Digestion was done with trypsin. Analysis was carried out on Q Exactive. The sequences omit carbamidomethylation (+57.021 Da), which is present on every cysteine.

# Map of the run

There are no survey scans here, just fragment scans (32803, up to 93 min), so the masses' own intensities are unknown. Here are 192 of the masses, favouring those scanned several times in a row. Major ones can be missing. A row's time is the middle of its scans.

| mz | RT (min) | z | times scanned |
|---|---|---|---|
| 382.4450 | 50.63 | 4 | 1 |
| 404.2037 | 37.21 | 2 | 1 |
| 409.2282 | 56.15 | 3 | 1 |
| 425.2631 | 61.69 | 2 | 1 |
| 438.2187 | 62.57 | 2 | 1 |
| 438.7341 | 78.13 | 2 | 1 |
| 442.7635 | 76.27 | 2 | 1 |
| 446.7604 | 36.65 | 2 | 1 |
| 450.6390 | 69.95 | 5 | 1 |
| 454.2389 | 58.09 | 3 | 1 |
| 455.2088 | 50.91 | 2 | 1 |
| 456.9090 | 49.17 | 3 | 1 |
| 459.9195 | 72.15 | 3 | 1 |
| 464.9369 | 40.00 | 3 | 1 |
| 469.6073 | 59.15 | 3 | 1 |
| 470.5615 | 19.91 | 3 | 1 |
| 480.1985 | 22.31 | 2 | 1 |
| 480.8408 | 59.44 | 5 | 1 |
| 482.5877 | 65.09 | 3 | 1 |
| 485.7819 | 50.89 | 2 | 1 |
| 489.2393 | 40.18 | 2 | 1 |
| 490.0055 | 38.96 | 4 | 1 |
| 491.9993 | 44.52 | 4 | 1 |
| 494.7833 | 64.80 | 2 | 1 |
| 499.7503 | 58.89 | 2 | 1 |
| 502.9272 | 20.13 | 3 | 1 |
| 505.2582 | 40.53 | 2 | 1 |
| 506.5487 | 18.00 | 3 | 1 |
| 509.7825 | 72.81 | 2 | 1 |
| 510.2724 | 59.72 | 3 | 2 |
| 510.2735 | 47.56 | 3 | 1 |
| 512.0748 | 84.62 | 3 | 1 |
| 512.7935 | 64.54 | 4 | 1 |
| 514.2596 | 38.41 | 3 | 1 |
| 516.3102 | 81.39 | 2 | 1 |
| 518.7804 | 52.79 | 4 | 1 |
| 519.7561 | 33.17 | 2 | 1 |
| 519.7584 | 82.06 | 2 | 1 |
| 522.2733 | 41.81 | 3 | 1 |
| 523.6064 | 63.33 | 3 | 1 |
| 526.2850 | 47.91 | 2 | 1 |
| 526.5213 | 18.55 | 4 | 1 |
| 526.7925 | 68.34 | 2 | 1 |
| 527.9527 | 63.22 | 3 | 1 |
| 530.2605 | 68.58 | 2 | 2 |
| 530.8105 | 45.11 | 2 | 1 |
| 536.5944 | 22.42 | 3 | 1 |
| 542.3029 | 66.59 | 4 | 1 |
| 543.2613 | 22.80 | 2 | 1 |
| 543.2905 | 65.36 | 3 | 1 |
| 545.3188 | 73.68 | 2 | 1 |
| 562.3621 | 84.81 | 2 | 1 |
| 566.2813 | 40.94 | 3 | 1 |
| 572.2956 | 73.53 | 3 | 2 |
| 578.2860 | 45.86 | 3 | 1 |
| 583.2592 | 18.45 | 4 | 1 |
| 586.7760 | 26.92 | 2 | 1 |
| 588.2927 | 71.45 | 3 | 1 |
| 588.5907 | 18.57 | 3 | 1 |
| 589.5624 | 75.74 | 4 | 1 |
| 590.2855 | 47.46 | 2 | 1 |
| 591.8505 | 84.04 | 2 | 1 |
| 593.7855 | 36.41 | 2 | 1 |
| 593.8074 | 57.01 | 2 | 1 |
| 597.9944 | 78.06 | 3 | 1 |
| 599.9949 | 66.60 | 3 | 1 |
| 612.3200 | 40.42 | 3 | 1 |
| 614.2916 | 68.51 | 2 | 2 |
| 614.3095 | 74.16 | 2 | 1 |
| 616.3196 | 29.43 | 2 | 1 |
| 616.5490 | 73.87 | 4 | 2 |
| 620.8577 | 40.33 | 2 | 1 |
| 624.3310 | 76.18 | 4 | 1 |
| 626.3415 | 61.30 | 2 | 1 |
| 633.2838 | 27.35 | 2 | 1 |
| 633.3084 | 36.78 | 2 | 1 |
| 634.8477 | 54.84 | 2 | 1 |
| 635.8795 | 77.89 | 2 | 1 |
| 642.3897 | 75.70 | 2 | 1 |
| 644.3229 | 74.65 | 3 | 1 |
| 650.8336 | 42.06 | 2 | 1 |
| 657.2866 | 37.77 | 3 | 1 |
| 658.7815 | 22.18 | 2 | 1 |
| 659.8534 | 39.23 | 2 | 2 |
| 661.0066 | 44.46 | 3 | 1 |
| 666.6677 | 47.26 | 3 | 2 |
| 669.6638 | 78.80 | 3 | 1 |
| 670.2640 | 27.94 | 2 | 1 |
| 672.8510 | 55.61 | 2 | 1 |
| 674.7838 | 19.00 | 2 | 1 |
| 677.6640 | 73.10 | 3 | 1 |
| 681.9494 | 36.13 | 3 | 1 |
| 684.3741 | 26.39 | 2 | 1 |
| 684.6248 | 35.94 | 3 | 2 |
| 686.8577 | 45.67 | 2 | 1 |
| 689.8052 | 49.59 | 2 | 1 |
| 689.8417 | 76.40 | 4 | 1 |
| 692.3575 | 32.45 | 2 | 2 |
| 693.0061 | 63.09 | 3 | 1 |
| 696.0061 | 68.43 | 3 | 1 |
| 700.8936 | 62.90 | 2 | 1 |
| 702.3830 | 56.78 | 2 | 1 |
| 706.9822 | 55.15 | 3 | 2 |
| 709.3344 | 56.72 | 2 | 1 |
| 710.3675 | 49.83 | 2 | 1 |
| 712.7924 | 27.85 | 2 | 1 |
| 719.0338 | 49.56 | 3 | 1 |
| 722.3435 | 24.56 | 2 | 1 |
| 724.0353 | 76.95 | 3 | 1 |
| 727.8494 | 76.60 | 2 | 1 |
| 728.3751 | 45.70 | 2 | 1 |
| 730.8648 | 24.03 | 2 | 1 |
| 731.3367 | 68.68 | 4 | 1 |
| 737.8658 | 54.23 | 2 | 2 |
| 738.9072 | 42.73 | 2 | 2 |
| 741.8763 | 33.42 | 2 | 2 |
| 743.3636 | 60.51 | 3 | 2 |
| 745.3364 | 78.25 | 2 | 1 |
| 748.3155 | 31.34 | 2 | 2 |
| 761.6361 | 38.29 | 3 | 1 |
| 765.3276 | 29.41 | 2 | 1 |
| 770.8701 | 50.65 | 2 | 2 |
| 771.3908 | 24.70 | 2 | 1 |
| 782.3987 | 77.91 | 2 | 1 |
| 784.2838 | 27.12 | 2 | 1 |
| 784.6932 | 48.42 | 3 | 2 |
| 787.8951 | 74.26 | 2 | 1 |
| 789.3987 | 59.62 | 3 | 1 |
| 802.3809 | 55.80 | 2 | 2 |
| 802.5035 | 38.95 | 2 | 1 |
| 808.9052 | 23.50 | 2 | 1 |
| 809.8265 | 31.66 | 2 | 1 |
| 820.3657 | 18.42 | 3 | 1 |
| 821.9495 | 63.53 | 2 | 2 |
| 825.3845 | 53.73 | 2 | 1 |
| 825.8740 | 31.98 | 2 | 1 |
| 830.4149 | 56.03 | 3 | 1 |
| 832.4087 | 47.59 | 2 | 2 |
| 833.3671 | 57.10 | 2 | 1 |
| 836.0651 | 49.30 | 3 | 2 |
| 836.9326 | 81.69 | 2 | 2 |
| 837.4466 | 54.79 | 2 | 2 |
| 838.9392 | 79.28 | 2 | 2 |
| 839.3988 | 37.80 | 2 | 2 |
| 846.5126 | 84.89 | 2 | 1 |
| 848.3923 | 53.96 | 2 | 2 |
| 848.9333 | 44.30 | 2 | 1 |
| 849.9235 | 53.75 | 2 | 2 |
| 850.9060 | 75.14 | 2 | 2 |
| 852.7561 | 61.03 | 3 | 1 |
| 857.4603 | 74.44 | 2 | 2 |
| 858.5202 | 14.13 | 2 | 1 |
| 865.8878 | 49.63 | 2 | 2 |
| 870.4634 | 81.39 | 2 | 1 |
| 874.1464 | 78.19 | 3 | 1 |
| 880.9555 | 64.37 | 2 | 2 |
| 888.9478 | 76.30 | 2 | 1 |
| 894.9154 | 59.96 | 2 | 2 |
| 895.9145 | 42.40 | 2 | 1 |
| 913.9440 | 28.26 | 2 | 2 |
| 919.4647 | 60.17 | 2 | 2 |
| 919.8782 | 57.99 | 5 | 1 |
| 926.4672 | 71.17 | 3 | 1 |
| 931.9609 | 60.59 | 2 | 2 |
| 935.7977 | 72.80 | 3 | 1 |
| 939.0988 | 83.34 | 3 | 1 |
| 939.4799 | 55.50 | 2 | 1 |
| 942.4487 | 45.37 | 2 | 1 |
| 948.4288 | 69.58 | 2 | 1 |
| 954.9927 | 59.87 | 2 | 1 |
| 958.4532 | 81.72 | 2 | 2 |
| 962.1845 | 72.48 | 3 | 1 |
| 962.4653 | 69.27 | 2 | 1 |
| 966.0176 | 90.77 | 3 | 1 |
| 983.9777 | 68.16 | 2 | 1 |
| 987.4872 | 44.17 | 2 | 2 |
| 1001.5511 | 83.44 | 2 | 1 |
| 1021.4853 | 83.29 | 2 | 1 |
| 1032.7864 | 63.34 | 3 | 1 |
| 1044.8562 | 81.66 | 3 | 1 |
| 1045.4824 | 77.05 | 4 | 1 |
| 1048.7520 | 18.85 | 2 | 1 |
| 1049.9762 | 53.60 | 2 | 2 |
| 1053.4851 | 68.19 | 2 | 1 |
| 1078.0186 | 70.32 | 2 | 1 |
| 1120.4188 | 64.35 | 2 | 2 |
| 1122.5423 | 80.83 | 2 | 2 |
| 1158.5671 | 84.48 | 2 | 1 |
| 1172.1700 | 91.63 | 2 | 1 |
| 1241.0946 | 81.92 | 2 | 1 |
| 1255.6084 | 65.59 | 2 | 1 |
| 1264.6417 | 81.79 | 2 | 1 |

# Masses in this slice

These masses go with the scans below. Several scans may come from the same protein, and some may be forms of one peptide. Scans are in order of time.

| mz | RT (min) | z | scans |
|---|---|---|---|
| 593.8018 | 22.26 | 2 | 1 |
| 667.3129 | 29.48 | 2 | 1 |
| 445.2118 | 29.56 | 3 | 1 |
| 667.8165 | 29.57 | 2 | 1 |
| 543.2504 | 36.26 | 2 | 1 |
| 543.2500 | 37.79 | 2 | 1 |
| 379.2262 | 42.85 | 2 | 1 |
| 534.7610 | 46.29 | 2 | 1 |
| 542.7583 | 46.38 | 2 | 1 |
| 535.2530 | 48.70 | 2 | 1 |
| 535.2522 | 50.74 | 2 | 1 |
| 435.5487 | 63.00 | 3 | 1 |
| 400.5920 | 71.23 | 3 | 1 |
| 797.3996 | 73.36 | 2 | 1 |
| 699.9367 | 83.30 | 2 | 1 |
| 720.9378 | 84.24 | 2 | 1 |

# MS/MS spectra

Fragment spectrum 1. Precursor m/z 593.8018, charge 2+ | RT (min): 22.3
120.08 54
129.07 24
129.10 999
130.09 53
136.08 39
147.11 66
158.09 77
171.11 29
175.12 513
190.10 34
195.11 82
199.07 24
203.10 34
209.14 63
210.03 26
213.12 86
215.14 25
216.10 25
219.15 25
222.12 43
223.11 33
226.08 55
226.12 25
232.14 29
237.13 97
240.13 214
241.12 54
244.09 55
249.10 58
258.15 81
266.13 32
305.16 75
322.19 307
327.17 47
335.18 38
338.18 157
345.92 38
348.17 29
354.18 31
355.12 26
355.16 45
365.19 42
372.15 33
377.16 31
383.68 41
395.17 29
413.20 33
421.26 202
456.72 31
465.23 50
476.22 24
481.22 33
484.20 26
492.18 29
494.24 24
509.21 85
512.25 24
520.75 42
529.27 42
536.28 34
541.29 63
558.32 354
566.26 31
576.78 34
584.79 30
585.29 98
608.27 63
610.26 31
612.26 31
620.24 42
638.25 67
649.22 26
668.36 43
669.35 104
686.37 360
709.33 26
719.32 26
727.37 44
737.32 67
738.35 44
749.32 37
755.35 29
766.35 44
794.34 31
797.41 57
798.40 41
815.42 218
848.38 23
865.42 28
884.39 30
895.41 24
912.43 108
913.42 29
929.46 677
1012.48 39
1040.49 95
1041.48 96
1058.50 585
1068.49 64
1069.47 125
First choice: KENEQHVFR
Chance of being right: 99%
Lower-ranked matches: none close
Assignments:
120.08	imm F
158.09	y1-NH3
175.12	y1
209.14	internal-HV-CO
216.10	internal-EN-CO
226.08	internal-EN-H2O
237.13	internal-HV
240.13	b2-H2O
241.12	b2-NH3
244.09	internal-EN
258.15	b2
266.13	internal-QH
305.16	y2-NH3
322.19	y2
335.18	y5-NH3^2+
354.18	b3-H2O
355.16	b3-NH3
372.15	internal-NEQ
377.16	internal-EQH-H2O
383.68	b6^2+
395.17	internal-EQH
421.26	y3
456.72	y7-NH3^2+
465.23	y7^2+
484.20	b4-NH3
494.24	internal-EQHV
509.21	internal-NEQH
520.75	y8-H2O^2+
541.29	y4-NH3
558.32	y4
584.79	prec-H2O^2+
585.29	prec-NH3^2+
612.26	b5-NH3
669.35	y5-NH3
686.37	y5
738.35	a6
749.32	b6-NH3
766.35	b6
797.41	y6-H2O
815.42	y6
865.42	b7
912.43	y7-NH3
929.46	y7
1012.48	b8
1040.49	y8-H2O
1041.48	y8-NH3
1058.50	y8

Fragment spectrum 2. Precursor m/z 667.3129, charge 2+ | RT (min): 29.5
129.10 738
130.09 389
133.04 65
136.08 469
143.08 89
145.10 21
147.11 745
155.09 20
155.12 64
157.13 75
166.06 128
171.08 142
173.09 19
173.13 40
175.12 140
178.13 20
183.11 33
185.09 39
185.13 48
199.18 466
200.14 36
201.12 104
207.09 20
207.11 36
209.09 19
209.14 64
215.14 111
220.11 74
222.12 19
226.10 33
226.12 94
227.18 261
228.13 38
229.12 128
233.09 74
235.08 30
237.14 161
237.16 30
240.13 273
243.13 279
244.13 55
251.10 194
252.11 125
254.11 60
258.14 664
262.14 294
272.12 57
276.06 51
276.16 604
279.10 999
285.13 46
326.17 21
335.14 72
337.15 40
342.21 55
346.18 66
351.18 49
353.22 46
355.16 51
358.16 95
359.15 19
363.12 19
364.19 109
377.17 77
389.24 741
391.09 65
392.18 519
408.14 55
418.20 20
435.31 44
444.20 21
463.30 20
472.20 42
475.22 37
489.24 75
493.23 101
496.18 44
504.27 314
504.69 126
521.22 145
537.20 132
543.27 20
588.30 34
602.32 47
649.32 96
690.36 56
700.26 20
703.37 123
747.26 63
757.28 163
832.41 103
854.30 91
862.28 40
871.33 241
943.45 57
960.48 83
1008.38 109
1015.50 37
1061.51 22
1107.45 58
First choice: LIVHNGYCDDK
Chance of being right: 99%
Lower-ranked matches: none close
Assignments:
129.10	y1-H2O
130.09	y1-NH3
133.04	imm C(cam)
136.08	imm Y
147.11	y1
199.18	a2
227.18	b2
244.13	y2-H2O
262.14	y2
335.14	internal-NGY
351.18	internal-VHN
359.15	y3-H2O
377.17	y3
391.09	internal-CDD
435.31	a4
463.30	b4
472.20	internal-HNGY
496.18	y8-NH3^2+
504.69	y8^2+
537.20	y4
700.26	y5
757.28	y6
854.30	y7-NH3
871.33	y7
1008.38	y8
1107.45	y9

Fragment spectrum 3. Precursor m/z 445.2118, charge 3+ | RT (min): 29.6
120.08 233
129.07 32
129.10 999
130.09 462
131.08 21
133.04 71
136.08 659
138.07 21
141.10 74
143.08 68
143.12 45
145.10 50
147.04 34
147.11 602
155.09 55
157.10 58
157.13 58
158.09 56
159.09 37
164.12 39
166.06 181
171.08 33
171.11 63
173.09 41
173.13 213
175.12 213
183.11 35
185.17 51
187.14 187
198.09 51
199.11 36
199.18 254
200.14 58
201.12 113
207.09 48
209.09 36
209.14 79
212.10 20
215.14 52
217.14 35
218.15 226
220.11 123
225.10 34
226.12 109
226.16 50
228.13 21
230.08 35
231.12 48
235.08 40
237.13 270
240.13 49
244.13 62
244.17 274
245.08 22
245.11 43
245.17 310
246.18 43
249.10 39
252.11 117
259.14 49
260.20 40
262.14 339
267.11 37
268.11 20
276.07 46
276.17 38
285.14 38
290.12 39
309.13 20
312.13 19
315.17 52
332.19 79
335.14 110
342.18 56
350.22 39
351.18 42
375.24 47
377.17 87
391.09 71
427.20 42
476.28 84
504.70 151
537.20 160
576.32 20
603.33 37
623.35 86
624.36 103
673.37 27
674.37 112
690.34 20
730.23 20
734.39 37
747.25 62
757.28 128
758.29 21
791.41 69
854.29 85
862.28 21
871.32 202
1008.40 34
Same neutral mass as scan 2, at another charge and at about the same time. The peaks in common include that scan's y1, y2, y3, y4, y6, y7 and y8^2+.
First choice: LIVHNGYCDDK
Chance of being right: 99%
Lower-ranked matches: none close
Assignments:
129.10	y1-H2O
130.09	y1-NH3
133.04	imm C(cam)
136.08	imm Y
147.11	y1
199.18	a2
244.13	y2-H2O
245.11	y2-NH3
262.14	y2
309.13	internal-HNG
335.14	internal-NGY
350.22	internal-IVH
351.18	internal-VHN
377.17	y3
391.09	internal-CDD
504.70	y8^2+
537.20	y4
757.28	y6
871.32	y7

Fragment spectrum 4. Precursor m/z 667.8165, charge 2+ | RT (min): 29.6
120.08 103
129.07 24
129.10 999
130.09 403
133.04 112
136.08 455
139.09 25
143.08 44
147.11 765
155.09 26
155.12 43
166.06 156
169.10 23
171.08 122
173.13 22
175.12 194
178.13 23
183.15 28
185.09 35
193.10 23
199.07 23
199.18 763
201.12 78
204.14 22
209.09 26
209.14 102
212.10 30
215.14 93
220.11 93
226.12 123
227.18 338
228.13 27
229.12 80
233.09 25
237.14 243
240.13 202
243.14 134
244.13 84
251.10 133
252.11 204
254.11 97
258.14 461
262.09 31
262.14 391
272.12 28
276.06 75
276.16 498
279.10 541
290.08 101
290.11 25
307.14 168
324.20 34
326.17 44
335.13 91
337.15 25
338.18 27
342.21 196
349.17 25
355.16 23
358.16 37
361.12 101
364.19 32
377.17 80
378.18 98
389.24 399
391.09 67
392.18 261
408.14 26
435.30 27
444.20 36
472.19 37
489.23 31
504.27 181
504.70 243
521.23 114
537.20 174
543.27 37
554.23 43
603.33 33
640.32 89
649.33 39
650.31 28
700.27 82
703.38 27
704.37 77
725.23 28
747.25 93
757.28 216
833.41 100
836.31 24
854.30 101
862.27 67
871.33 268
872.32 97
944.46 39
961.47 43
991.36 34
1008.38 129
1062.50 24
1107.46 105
First choice: LIVHNGYCDDK picked at isotope +1
Chance of being right: 99%
Lower-ranked matches: none close
Assignments:
129.10	y1-H2O
130.09	y1-NH3
133.04	imm C(cam)
136.08	imm Y
147.11	y1
199.18	a2
227.18	b2
244.13	y2-H2O
262.14	y2
335.13	internal-NGY
377.17	y3
391.09	internal-CDD
472.19	internal-HNGY
504.70	y8^2+
537.20	y4
554.23	y9^2+
700.27	y5
757.28	y6
854.30	y7-NH3
871.33	y7
991.36	y8-NH3
1008.38	y8
1107.46	y9

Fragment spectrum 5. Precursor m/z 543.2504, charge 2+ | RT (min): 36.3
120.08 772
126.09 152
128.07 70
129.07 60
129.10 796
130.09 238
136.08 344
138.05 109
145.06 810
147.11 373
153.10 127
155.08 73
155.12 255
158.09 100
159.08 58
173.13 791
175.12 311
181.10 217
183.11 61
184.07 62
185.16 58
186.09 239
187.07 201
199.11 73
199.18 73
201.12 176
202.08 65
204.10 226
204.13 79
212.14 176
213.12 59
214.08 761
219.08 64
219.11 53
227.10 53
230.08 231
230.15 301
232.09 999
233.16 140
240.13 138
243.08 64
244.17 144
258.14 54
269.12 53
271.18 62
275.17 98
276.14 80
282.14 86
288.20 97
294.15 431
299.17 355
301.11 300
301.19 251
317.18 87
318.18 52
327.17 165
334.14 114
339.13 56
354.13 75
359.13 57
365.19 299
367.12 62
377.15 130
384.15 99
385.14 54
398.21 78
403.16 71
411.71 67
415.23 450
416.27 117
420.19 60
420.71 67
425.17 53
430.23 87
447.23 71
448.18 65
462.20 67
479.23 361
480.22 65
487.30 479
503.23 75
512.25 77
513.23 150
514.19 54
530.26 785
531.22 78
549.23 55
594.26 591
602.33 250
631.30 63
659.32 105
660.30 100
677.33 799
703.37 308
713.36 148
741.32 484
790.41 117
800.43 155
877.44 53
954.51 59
First choice: SGSLFN[+0.9840]NAM[+15.9949]K
Chance of being right: 95%
Lower-ranked matches: none close
Assignments:
120.08	imm F
129.10	y1-H2O
130.09	y1-NH3
145.06	b2
147.11	y1
204.10	a3
214.08	b3-H2O
230.15	y2-CH4SO
232.09	b3
240.13	internal-GSL-H2O
258.14	internal-GSL
276.14	y2-H2O
294.15	y2
301.11	internal-N[+0.9840]NA
301.19	y3-CH4SO
327.17	b4-H2O
365.19	y3
377.15	internal-FN[+0.9840]N
415.23	y4-CH4SO
448.18	internal-FN[+0.9840]NA
462.20	y4-NH3
479.23	y4
530.26	y5-CH4SO
594.26	y5
677.33	y6-CH4SO
741.32	y6
790.41	y7-CH4SO
877.44	y8-CH4SO

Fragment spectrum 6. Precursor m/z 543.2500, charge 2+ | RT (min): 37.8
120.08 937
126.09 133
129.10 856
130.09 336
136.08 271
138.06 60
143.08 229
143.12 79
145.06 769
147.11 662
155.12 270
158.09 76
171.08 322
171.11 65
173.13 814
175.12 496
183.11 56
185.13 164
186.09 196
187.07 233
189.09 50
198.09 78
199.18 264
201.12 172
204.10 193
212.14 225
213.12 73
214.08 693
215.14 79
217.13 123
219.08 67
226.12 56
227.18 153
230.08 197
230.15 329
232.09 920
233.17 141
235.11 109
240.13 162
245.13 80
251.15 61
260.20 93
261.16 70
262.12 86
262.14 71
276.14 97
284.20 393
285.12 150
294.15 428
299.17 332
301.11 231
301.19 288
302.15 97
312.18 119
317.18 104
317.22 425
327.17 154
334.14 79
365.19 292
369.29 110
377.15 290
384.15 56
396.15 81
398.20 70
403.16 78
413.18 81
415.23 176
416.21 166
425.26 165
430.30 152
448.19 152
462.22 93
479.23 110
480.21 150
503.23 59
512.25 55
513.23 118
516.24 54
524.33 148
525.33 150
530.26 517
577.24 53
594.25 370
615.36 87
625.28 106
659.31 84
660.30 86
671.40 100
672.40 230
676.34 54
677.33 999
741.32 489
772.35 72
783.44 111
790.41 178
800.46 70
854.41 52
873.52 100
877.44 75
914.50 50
The same precursor as scan 5, but 2 min later. A modification may sit on another residue here, which would move the fragments between the two sites. Shared peaks include scan 5's b2, b3, y1, y2, y3, y5 and y6.
First choice: SGSLFNN[+0.9840]AM[+15.9949]K
Chance of being right: 80%
Lower-ranked matches: SGSLFN[+0.9840]NAM[+15.9949]K 15%
Assignments (first sequence):
120.08	imm F
129.10	y1-H2O
130.09	y1-NH3
145.06	b2
147.11	y1
204.10	a3
214.08	b3-H2O
230.15	y2-CH4SO
232.09	b3
276.14	y2-H2O
294.15	y2
301.11	internal-NN[+0.9840]A
301.19	y3-CH4SO
327.17	b4-H2O
365.19	y3
377.15	internal-FNN[+0.9840]
416.21	y4-CH4SO
462.22	y8-H2O^2+
480.21	y4
530.26	y5-CH4SO
594.25	y5
677.33	y6-CH4SO
741.32	y6
790.41	y7-CH4SO
854.41	y7
877.44	y8-CH4SO

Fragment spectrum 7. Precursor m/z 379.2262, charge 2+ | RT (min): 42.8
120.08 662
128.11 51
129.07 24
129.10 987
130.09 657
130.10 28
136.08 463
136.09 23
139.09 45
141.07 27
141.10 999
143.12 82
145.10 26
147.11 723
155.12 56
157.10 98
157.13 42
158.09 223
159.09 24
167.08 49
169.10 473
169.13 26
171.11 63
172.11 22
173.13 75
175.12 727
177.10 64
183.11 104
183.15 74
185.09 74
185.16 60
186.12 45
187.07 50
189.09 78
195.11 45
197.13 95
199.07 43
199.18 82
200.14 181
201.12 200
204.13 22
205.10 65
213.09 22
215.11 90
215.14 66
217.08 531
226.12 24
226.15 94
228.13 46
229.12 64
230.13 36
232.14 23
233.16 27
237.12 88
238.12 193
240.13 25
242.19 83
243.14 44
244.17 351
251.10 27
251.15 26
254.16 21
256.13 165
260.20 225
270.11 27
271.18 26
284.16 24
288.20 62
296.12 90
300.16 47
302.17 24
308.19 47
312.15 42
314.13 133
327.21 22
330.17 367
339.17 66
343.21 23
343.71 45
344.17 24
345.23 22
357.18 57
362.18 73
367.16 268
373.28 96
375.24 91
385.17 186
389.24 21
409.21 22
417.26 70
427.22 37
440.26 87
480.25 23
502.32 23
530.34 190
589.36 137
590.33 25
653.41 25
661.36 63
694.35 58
First choice: PASEIIK
Chance of being right: 60%
Lower-ranked matches: none close
Assignments:
129.10	y1-H2O
130.09	y1-NH3
141.10	a2
147.11	y1
169.10	b2
228.13	a3
238.12	b3-H2O
242.19	y2-H2O
256.13	b3
260.20	y2
312.15	internal-SEI-H2O
330.17	internal-SEI
357.18	a4
367.16	b4-H2O
373.28	y3
385.17	b4
480.25	b5-H2O
502.32	y4
589.36	y5

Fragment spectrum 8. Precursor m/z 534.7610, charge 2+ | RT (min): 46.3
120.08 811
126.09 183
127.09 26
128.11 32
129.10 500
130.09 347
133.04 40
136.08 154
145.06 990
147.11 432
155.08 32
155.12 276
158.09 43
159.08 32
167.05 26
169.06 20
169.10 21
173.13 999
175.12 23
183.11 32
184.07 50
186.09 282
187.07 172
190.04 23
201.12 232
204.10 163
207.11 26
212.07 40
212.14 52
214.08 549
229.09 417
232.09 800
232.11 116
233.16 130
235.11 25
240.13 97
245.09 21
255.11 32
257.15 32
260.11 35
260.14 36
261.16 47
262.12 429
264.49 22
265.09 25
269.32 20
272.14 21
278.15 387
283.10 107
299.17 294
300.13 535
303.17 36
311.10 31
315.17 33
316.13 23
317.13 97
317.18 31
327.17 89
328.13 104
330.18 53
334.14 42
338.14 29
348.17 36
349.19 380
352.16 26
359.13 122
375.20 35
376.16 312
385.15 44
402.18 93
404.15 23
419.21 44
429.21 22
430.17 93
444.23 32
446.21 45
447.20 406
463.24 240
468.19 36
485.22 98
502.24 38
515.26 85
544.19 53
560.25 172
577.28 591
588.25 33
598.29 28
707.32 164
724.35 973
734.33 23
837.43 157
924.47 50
Relative to scan 5, the neutral mass is about 16.98 Da lighter. Shared peaks include scan 5's b2, b3 and y1. Shifted by that mass: scan 5's y5 to 577.28, y6 to 724.35.
First choice: SGSLFNNAMK
Chance of being right: 99%
Lower-ranked matches: none close
Assignments:
120.08	imm F
129.10	y1-H2O
130.09	y1-NH3
145.06	b2
147.11	y1
158.09	internal-NA-CO
173.13	internal-SL-CO
183.11	internal-SL-H2O
186.09	internal-NA
201.12	internal-SL
204.10	a3
214.08	b3-H2O
229.09	internal-NN
232.09	b3
233.16	internal-LF-CO
260.14	y2-H2O
261.16	internal-LF
262.12	internal-FN
278.15	y2
300.13	internal-NNA
317.13	internal-NAM
327.17	b4-H2O
349.19	y3
375.20	internal-LFN
376.16	internal-FNN
446.21	y4-NH3
447.20	internal-FNNA
463.24	y4
560.25	y5-NH3
577.28	y5
707.32	y6-NH3
724.35	y6
837.43	y7
924.47	y8

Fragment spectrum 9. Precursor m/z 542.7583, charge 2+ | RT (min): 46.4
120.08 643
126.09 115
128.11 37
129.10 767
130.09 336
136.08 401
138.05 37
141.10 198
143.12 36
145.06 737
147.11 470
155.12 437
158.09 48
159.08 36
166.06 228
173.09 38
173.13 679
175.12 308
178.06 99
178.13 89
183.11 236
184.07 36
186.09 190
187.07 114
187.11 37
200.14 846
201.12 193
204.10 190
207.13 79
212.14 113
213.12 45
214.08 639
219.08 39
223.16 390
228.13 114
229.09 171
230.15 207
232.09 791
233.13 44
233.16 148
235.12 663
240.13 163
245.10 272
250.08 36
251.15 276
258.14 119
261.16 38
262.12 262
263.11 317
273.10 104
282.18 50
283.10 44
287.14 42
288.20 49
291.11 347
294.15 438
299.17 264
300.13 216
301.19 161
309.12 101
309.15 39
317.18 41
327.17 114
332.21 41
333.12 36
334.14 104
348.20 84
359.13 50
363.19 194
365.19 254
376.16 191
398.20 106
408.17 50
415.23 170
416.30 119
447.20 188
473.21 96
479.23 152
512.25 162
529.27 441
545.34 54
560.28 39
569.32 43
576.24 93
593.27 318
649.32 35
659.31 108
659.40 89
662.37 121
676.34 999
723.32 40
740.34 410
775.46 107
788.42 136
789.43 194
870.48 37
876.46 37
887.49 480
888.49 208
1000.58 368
Relative to scan 5, the neutral mass is about 0.98 Da lighter. The peaks in common include that scan's b2, b3, y1, y2, y3 and y4. Shifted by that mass: that scan's y5 to 593.27, y6 to 740.34.
First choice: SGSLFNNAM[+15.9949]K
Chance of being right: 99%
Lower-ranked matches: none close
Assignments:
120.08	imm F
129.10	y1-H2O
130.09	y1-NH3
145.06	b2
147.11	y1
204.10	a3
214.08	b3-H2O
230.15	y2-CH4SO
232.09	b3
240.13	internal-GSL-H2O
258.14	internal-GSL
294.15	y2
300.13	internal-NNA
301.19	y3-CH4SO
327.17	b4-H2O
333.12	internal-NAM[+15.9949]
365.19	y3
376.16	internal-FNN
415.23	y4-CH4SO
447.20	internal-FNNA
479.23	y4
529.27	y5-CH4SO
576.24	y5-NH3
593.27	y5
676.34	y6-CH4SO
740.34	y6
789.43	y7-CH4SO
876.46	y8-CH4SO

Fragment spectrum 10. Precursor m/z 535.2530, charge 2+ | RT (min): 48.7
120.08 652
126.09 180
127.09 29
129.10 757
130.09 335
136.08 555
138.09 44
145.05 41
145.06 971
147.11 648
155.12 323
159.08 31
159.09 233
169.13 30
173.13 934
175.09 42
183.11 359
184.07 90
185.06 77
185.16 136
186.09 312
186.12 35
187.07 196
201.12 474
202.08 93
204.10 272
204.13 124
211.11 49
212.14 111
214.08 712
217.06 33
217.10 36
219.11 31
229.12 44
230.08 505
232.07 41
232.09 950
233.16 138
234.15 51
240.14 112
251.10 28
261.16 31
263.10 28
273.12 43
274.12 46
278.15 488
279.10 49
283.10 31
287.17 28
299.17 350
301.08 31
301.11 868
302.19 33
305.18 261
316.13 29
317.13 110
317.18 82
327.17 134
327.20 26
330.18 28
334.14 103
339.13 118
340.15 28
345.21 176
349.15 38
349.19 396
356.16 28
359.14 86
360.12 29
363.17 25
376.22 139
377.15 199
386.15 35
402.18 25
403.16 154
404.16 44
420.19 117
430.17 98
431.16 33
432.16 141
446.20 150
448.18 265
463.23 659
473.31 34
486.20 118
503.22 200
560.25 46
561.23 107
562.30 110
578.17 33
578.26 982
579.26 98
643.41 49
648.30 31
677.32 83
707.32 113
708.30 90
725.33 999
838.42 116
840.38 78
Relative to scan 8, the neutral mass is about 0.98 Da heavier. The peaks in common include that scan's b2, b3, y1, y2, y3 and y4. Moved by the same mass: that scan's y5 to 578.26, y6 to 725.33, y7 to 838.42.
First choice: SGSLFN[+0.9840]NAMK
Chance of being right: 90%
Lower-ranked matches: SGSLFNN[+0.9840]AMK 5%
Assignments (first sequence):
120.08	imm F
129.10	y1-H2O
130.09	y1-NH3
145.06	b2
147.11	y1
173.13	internal-SL-CO
183.11	internal-SL-H2O
186.09	internal-NA
201.12	internal-SL
202.08	internal-N[+0.9840]N-CO
204.10	a3
214.08	b3-H2O
230.08	internal-N[+0.9840]N
232.09	b3
233.16	internal-LF-CO
261.16	internal-LF
263.10	internal-FN[+0.9840]
278.15	y2
301.11	internal-N[+0.9840]NA
317.13	internal-NAM
327.17	b4-H2O
349.19	y3
363.17	y6^2+
377.15	internal-FN[+0.9840]N
432.16	internal-N[+0.9840]NAM
446.20	y4-NH3
448.18	internal-FN[+0.9840]NA
463.23	y4
561.23	y5-NH3
578.26	y5
708.30	y6-NH3
725.33	y6
838.42	y7

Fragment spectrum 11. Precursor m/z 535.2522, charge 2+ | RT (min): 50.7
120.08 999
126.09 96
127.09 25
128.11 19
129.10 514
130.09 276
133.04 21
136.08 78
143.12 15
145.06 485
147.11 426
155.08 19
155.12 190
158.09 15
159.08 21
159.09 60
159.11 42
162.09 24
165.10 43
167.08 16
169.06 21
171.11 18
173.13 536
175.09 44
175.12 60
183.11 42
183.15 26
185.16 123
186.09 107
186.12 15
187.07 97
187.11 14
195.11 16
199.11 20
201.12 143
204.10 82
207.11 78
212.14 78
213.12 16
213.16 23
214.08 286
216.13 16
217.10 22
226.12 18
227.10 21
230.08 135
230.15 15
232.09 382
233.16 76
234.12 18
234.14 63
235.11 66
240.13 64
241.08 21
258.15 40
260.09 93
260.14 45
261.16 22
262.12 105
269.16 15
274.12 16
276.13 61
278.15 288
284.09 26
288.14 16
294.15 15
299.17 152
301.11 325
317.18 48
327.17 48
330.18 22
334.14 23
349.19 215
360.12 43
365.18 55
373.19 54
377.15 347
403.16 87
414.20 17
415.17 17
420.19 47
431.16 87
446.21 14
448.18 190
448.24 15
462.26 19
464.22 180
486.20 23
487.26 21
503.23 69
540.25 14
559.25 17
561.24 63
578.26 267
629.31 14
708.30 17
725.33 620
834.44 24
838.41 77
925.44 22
The same precursor as scan 10, but 2 min later. A modification may sit on another residue here, which would move the fragments between the two sites. Recurring here: scan 10's b2, b3, y1, y2, y3, y5, y6 and y7.
First choice: SGSLFNN[+0.9840]AMK
Chance of being right: 98%
Lower-ranked matches: none close
Assignments:
120.08	imm F
129.10	y1-H2O
130.09	y1-NH3
145.06	b2
147.11	y1
159.08	internal-N[+0.9840]A-CO
173.13	internal-SL-CO
183.11	internal-SL-H2O
187.07	internal-N[+0.9840]A
201.12	internal-SL
204.10	a3
214.08	b3-H2O
230.08	internal-NN[+0.9840]
232.09	b3
233.16	internal-LF-CO
234.12	internal-FN-CO
240.13	internal-GSL-H2O
258.15	internal-GSL
260.14	y2-H2O
261.16	internal-LF
262.12	internal-FN
278.15	y2
301.11	internal-NN[+0.9840]A
327.17	b4-H2O
349.19	y3
377.15	internal-FNN[+0.9840]
446.21	y4-H2O
448.18	internal-FNN[+0.9840]A
464.22	y4
561.24	y5-NH3
578.26	y5
708.30	y6-NH3
725.33	y6
838.41	y7
925.44	y8

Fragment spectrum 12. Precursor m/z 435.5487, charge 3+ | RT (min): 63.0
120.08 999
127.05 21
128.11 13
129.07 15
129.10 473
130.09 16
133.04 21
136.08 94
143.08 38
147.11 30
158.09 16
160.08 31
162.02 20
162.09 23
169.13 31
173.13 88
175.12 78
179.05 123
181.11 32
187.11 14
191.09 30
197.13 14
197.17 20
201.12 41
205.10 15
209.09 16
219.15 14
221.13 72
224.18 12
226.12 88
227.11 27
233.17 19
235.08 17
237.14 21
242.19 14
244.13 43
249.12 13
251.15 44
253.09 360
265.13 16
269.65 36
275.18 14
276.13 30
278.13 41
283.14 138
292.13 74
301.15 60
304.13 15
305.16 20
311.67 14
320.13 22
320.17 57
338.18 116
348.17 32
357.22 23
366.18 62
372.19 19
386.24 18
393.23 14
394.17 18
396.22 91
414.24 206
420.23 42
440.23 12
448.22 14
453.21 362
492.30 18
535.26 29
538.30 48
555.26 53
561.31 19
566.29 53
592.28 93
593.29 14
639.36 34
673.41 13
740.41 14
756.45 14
First choice: SLHDIFGDKIC
Chance of being right: 99%
Lower-ranked matches: none close
Assignments:
120.08	imm F
133.04	imm C(cam)
173.13	a2
179.05	y1
201.12	b2
227.11	b4^2+
242.19	internal-KI
244.13	internal-DK
251.15	internal-LH
253.09	internal-HD
292.13	y2
301.15	internal-GDK
320.13	internal-FGD
320.17	b3-H2O
338.18	b3
357.22	internal-DKI
366.18	internal-LHD
414.24	internal-GDKI
420.23	y3
453.21	b4
535.26	y4
538.30	a5
566.29	b5
592.28	y5

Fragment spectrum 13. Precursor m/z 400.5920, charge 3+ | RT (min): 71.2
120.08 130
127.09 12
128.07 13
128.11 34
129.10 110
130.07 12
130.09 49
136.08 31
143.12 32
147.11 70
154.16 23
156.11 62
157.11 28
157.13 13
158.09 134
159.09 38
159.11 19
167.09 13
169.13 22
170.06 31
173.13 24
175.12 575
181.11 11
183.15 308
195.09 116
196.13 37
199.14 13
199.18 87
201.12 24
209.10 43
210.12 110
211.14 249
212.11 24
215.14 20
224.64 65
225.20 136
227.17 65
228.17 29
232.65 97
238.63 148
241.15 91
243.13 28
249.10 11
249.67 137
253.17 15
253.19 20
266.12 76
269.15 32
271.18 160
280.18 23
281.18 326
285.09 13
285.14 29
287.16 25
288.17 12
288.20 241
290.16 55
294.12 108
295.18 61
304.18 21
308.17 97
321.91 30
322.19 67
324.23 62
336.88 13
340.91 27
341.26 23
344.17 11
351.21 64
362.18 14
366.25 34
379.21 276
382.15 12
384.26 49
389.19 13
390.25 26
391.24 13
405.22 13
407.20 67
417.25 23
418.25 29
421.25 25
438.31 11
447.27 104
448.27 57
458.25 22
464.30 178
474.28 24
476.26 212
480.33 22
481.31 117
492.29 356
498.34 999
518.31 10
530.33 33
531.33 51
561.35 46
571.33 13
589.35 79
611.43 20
First choice: LAHGLPLPLLR
Chance of being right: 99%
Lower-ranked matches: none close
Assignments:
157.11	y1-H2O
157.13	a2
158.09	y1-NH3
167.09	internal-HG-CO
175.12	y1
181.11	internal-AH-CO
183.15	internal-LP-CO
195.09	internal-HG
199.18	internal-LL-CO
209.10	internal-AH
211.14	internal-LP
227.17	internal-LL
249.67	y4^2+
266.12	internal-AHG
271.18	y2-NH3
288.20	y2
295.18	b6^2+
304.18	b3-H2O
308.17	internal-HGL
322.19	b3
324.23	internal-LPL
351.21	a4
379.21	b4
384.26	y3-NH3
405.22	internal-HGLP
464.30	a5
474.28	b5-H2O
480.33	y4-H2O
481.31	y4-NH3
492.29	b5
498.34	y4
561.35	a6
571.33	b6-H2O
589.35	b6
611.43	y5

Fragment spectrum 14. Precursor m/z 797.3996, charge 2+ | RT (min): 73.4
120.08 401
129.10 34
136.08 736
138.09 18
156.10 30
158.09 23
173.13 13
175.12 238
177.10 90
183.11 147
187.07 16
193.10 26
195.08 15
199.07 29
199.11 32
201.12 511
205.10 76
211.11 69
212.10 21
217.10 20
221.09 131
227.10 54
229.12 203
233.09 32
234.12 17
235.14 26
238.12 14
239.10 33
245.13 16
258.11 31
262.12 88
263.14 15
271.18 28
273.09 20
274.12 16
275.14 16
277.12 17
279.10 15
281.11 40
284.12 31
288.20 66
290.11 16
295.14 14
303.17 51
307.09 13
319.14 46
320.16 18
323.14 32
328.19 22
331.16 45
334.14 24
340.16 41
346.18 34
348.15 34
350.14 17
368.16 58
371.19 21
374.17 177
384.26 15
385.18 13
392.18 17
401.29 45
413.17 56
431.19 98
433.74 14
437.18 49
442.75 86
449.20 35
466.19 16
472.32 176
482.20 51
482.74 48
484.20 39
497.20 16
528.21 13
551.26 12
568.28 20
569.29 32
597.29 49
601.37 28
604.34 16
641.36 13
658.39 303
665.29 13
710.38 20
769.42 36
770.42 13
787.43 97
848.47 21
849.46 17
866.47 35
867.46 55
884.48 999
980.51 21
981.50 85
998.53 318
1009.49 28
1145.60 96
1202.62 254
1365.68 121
First choice: EVYGFNPEGEALLR
Chance of being right: 99%
Lower-ranked matches: none close
Assignments:
120.08	imm F
136.08	imm Y
158.09	y1-NH3
175.12	y1
177.10	internal-GF-CO
187.07	internal-EG
193.10	internal-YG-CO
199.11	internal-PE-CO
201.12	a2
205.10	internal-GF
211.11	b2-H2O
212.10	internal-NP
221.09	internal-YG
227.10	internal-PE
229.12	b2
234.12	internal-FN-CO
235.14	internal-VY-CO
258.11	internal-GEA
262.12	internal-FN
263.14	internal-VY
271.18	y2-NH3
284.12	internal-PEG
288.20	y2
319.14	internal-GFN
320.16	internal-VYG
368.16	internal-YGF
371.19	internal-GEAL
374.17	b3-H2O
384.26	y3-NH3
392.18	b3
401.29	y3
413.17	internal-PEGE
431.19	b4-H2O
433.74	y8-H2O^2+
442.75	y8^2+
449.20	b4
472.32	y4
482.20	internal-YGFN
484.20	internal-PEGEA
597.29	internal-PEGEAL
601.37	y5
641.36	y6-NH3
658.39	y6
769.42	y7-H2O
787.43	y7
866.47	y8-H2O
867.46	y8-NH3
884.48	y8
980.51	y9-H2O
981.50	y9-NH3
998.53	y9
1145.60	y10
1202.62	y11
1365.68	y12

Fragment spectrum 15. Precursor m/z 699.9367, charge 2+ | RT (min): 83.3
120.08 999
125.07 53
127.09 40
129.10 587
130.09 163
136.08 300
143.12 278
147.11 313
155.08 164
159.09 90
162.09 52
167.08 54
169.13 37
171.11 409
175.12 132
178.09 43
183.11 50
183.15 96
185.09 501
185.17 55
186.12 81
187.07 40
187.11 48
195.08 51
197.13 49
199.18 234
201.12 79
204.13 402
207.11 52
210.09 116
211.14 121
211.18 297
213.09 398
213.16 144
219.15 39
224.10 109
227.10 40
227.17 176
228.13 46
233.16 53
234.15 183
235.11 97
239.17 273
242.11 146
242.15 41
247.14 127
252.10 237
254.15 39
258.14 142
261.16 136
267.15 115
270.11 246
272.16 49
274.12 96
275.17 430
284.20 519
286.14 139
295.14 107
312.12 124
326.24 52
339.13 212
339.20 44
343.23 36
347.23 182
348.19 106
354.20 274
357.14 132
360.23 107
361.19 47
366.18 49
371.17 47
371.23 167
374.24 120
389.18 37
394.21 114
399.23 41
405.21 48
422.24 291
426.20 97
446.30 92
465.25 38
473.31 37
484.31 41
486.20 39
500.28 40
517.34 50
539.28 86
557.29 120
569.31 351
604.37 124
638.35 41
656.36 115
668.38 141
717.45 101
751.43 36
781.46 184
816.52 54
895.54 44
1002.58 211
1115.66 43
First choice: GLLIGEVLSAVLSK
Chance of being right: 90%
Lower-ranked matches: none close
Assignments:
129.10	y1-H2O
130.09	y1-NH3
143.12	a2
147.11	y1
171.11	b2
234.15	y2
284.20	b3
347.23	y3
446.30	y4
517.34	y5
604.37	y6
717.45	y7
816.52	y8
1002.58	y10
1115.66	y11
Likely co-fragmented peptide: DPGSFLLVFFAGK, 2+, precursor 699.38. Ions: y2 204.13, b2 213.09, b3 270.11, y3 275.17, b4 357.14, y4 422.24, y5 569.31, y6 668.38, y7 781.46

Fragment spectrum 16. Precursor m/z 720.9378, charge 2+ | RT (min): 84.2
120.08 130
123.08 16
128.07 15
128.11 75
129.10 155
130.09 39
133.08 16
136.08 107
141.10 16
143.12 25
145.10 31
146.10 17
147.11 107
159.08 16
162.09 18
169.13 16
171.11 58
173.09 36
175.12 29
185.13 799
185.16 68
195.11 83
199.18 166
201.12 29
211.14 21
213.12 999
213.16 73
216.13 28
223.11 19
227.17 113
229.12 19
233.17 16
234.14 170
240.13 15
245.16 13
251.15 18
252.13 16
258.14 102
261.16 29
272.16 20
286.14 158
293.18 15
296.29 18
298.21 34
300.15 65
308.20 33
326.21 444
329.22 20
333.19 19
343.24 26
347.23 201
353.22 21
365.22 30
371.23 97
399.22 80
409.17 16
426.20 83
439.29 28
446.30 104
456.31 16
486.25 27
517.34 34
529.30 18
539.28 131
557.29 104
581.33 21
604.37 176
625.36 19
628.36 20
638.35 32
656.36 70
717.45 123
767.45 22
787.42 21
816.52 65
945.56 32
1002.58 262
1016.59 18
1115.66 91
Relative to scan 15, this peptide measures about 42.00 Da heavier. Recurring here: scan 15's y3, y4, y5, y6, y7, y8, y10 and y11. Moved by the same mass: scan 15's b3 to 326.21.
First choice: [+42.0106]-GLLIGEVLSAVLSK
Chance of being right: 85%
Lower-ranked matches: none close
Assignments:
129.10	y1-H2O
130.09	y1-NH3
143.12	internal-IG-CO
147.11	y1
159.08	internal-SA
171.11	internal-IG
185.13	a2
185.16	internal-VL-CO
195.11	b2-H2O
199.18	internal-LL-CO
201.12	internal-LS
213.12	b2
213.16	internal-VL
216.13	y2-H2O
227.17	internal-LL
229.12	internal-EV
234.14	y2
240.13	internal-SAV-H2O
258.14	internal-SAV
272.16	internal-LSA
286.14	internal-GEV
298.21	a3
300.15	internal-IGE
308.20	b3-H2O
326.21	b3
329.22	y3-H2O
347.23	y3
371.23	internal-VLSA
399.22	internal-IGEV
439.29	b4
446.30	y4
517.34	y5
604.37	y6
625.36	b6
717.45	y7
816.52	y8
945.56	y9
1002.58	y10
1115.66	y11

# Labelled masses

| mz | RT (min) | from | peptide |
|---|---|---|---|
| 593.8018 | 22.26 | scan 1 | KENEQHVFR |
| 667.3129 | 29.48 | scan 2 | LIVHNGYCDDK |
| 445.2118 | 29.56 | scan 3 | LIVHNGYCDDK |
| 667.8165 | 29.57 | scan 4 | LIVHNGYCDDK picked at isotope +1 |
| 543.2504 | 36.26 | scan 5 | SGSLFN[+0.9840]NAM[+15.9949]K |
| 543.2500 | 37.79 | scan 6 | SGSLFNN[+0.9840]AM[+15.9949]K (site uncertain) |
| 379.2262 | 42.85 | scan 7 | PASEIIK (uncertain) |
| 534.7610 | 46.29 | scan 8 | SGSLFNNAMK |
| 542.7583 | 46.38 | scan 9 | SGSLFNNAM[+15.9949]K |
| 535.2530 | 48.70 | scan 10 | SGSLFN[+0.9840]NAMK (site uncertain) |
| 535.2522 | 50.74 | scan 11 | SGSLFNN[+0.9840]AMK |
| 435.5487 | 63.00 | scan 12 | SLHDIFGDKIC |
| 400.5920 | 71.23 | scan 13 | LAHGLPLPLLR |
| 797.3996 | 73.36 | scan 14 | EVYGFNPEGEALLR |
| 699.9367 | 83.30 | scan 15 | GLLIGEVLSAVLSK |
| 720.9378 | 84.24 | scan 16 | [+42.0106]-GLLIGEVLSAVLSK |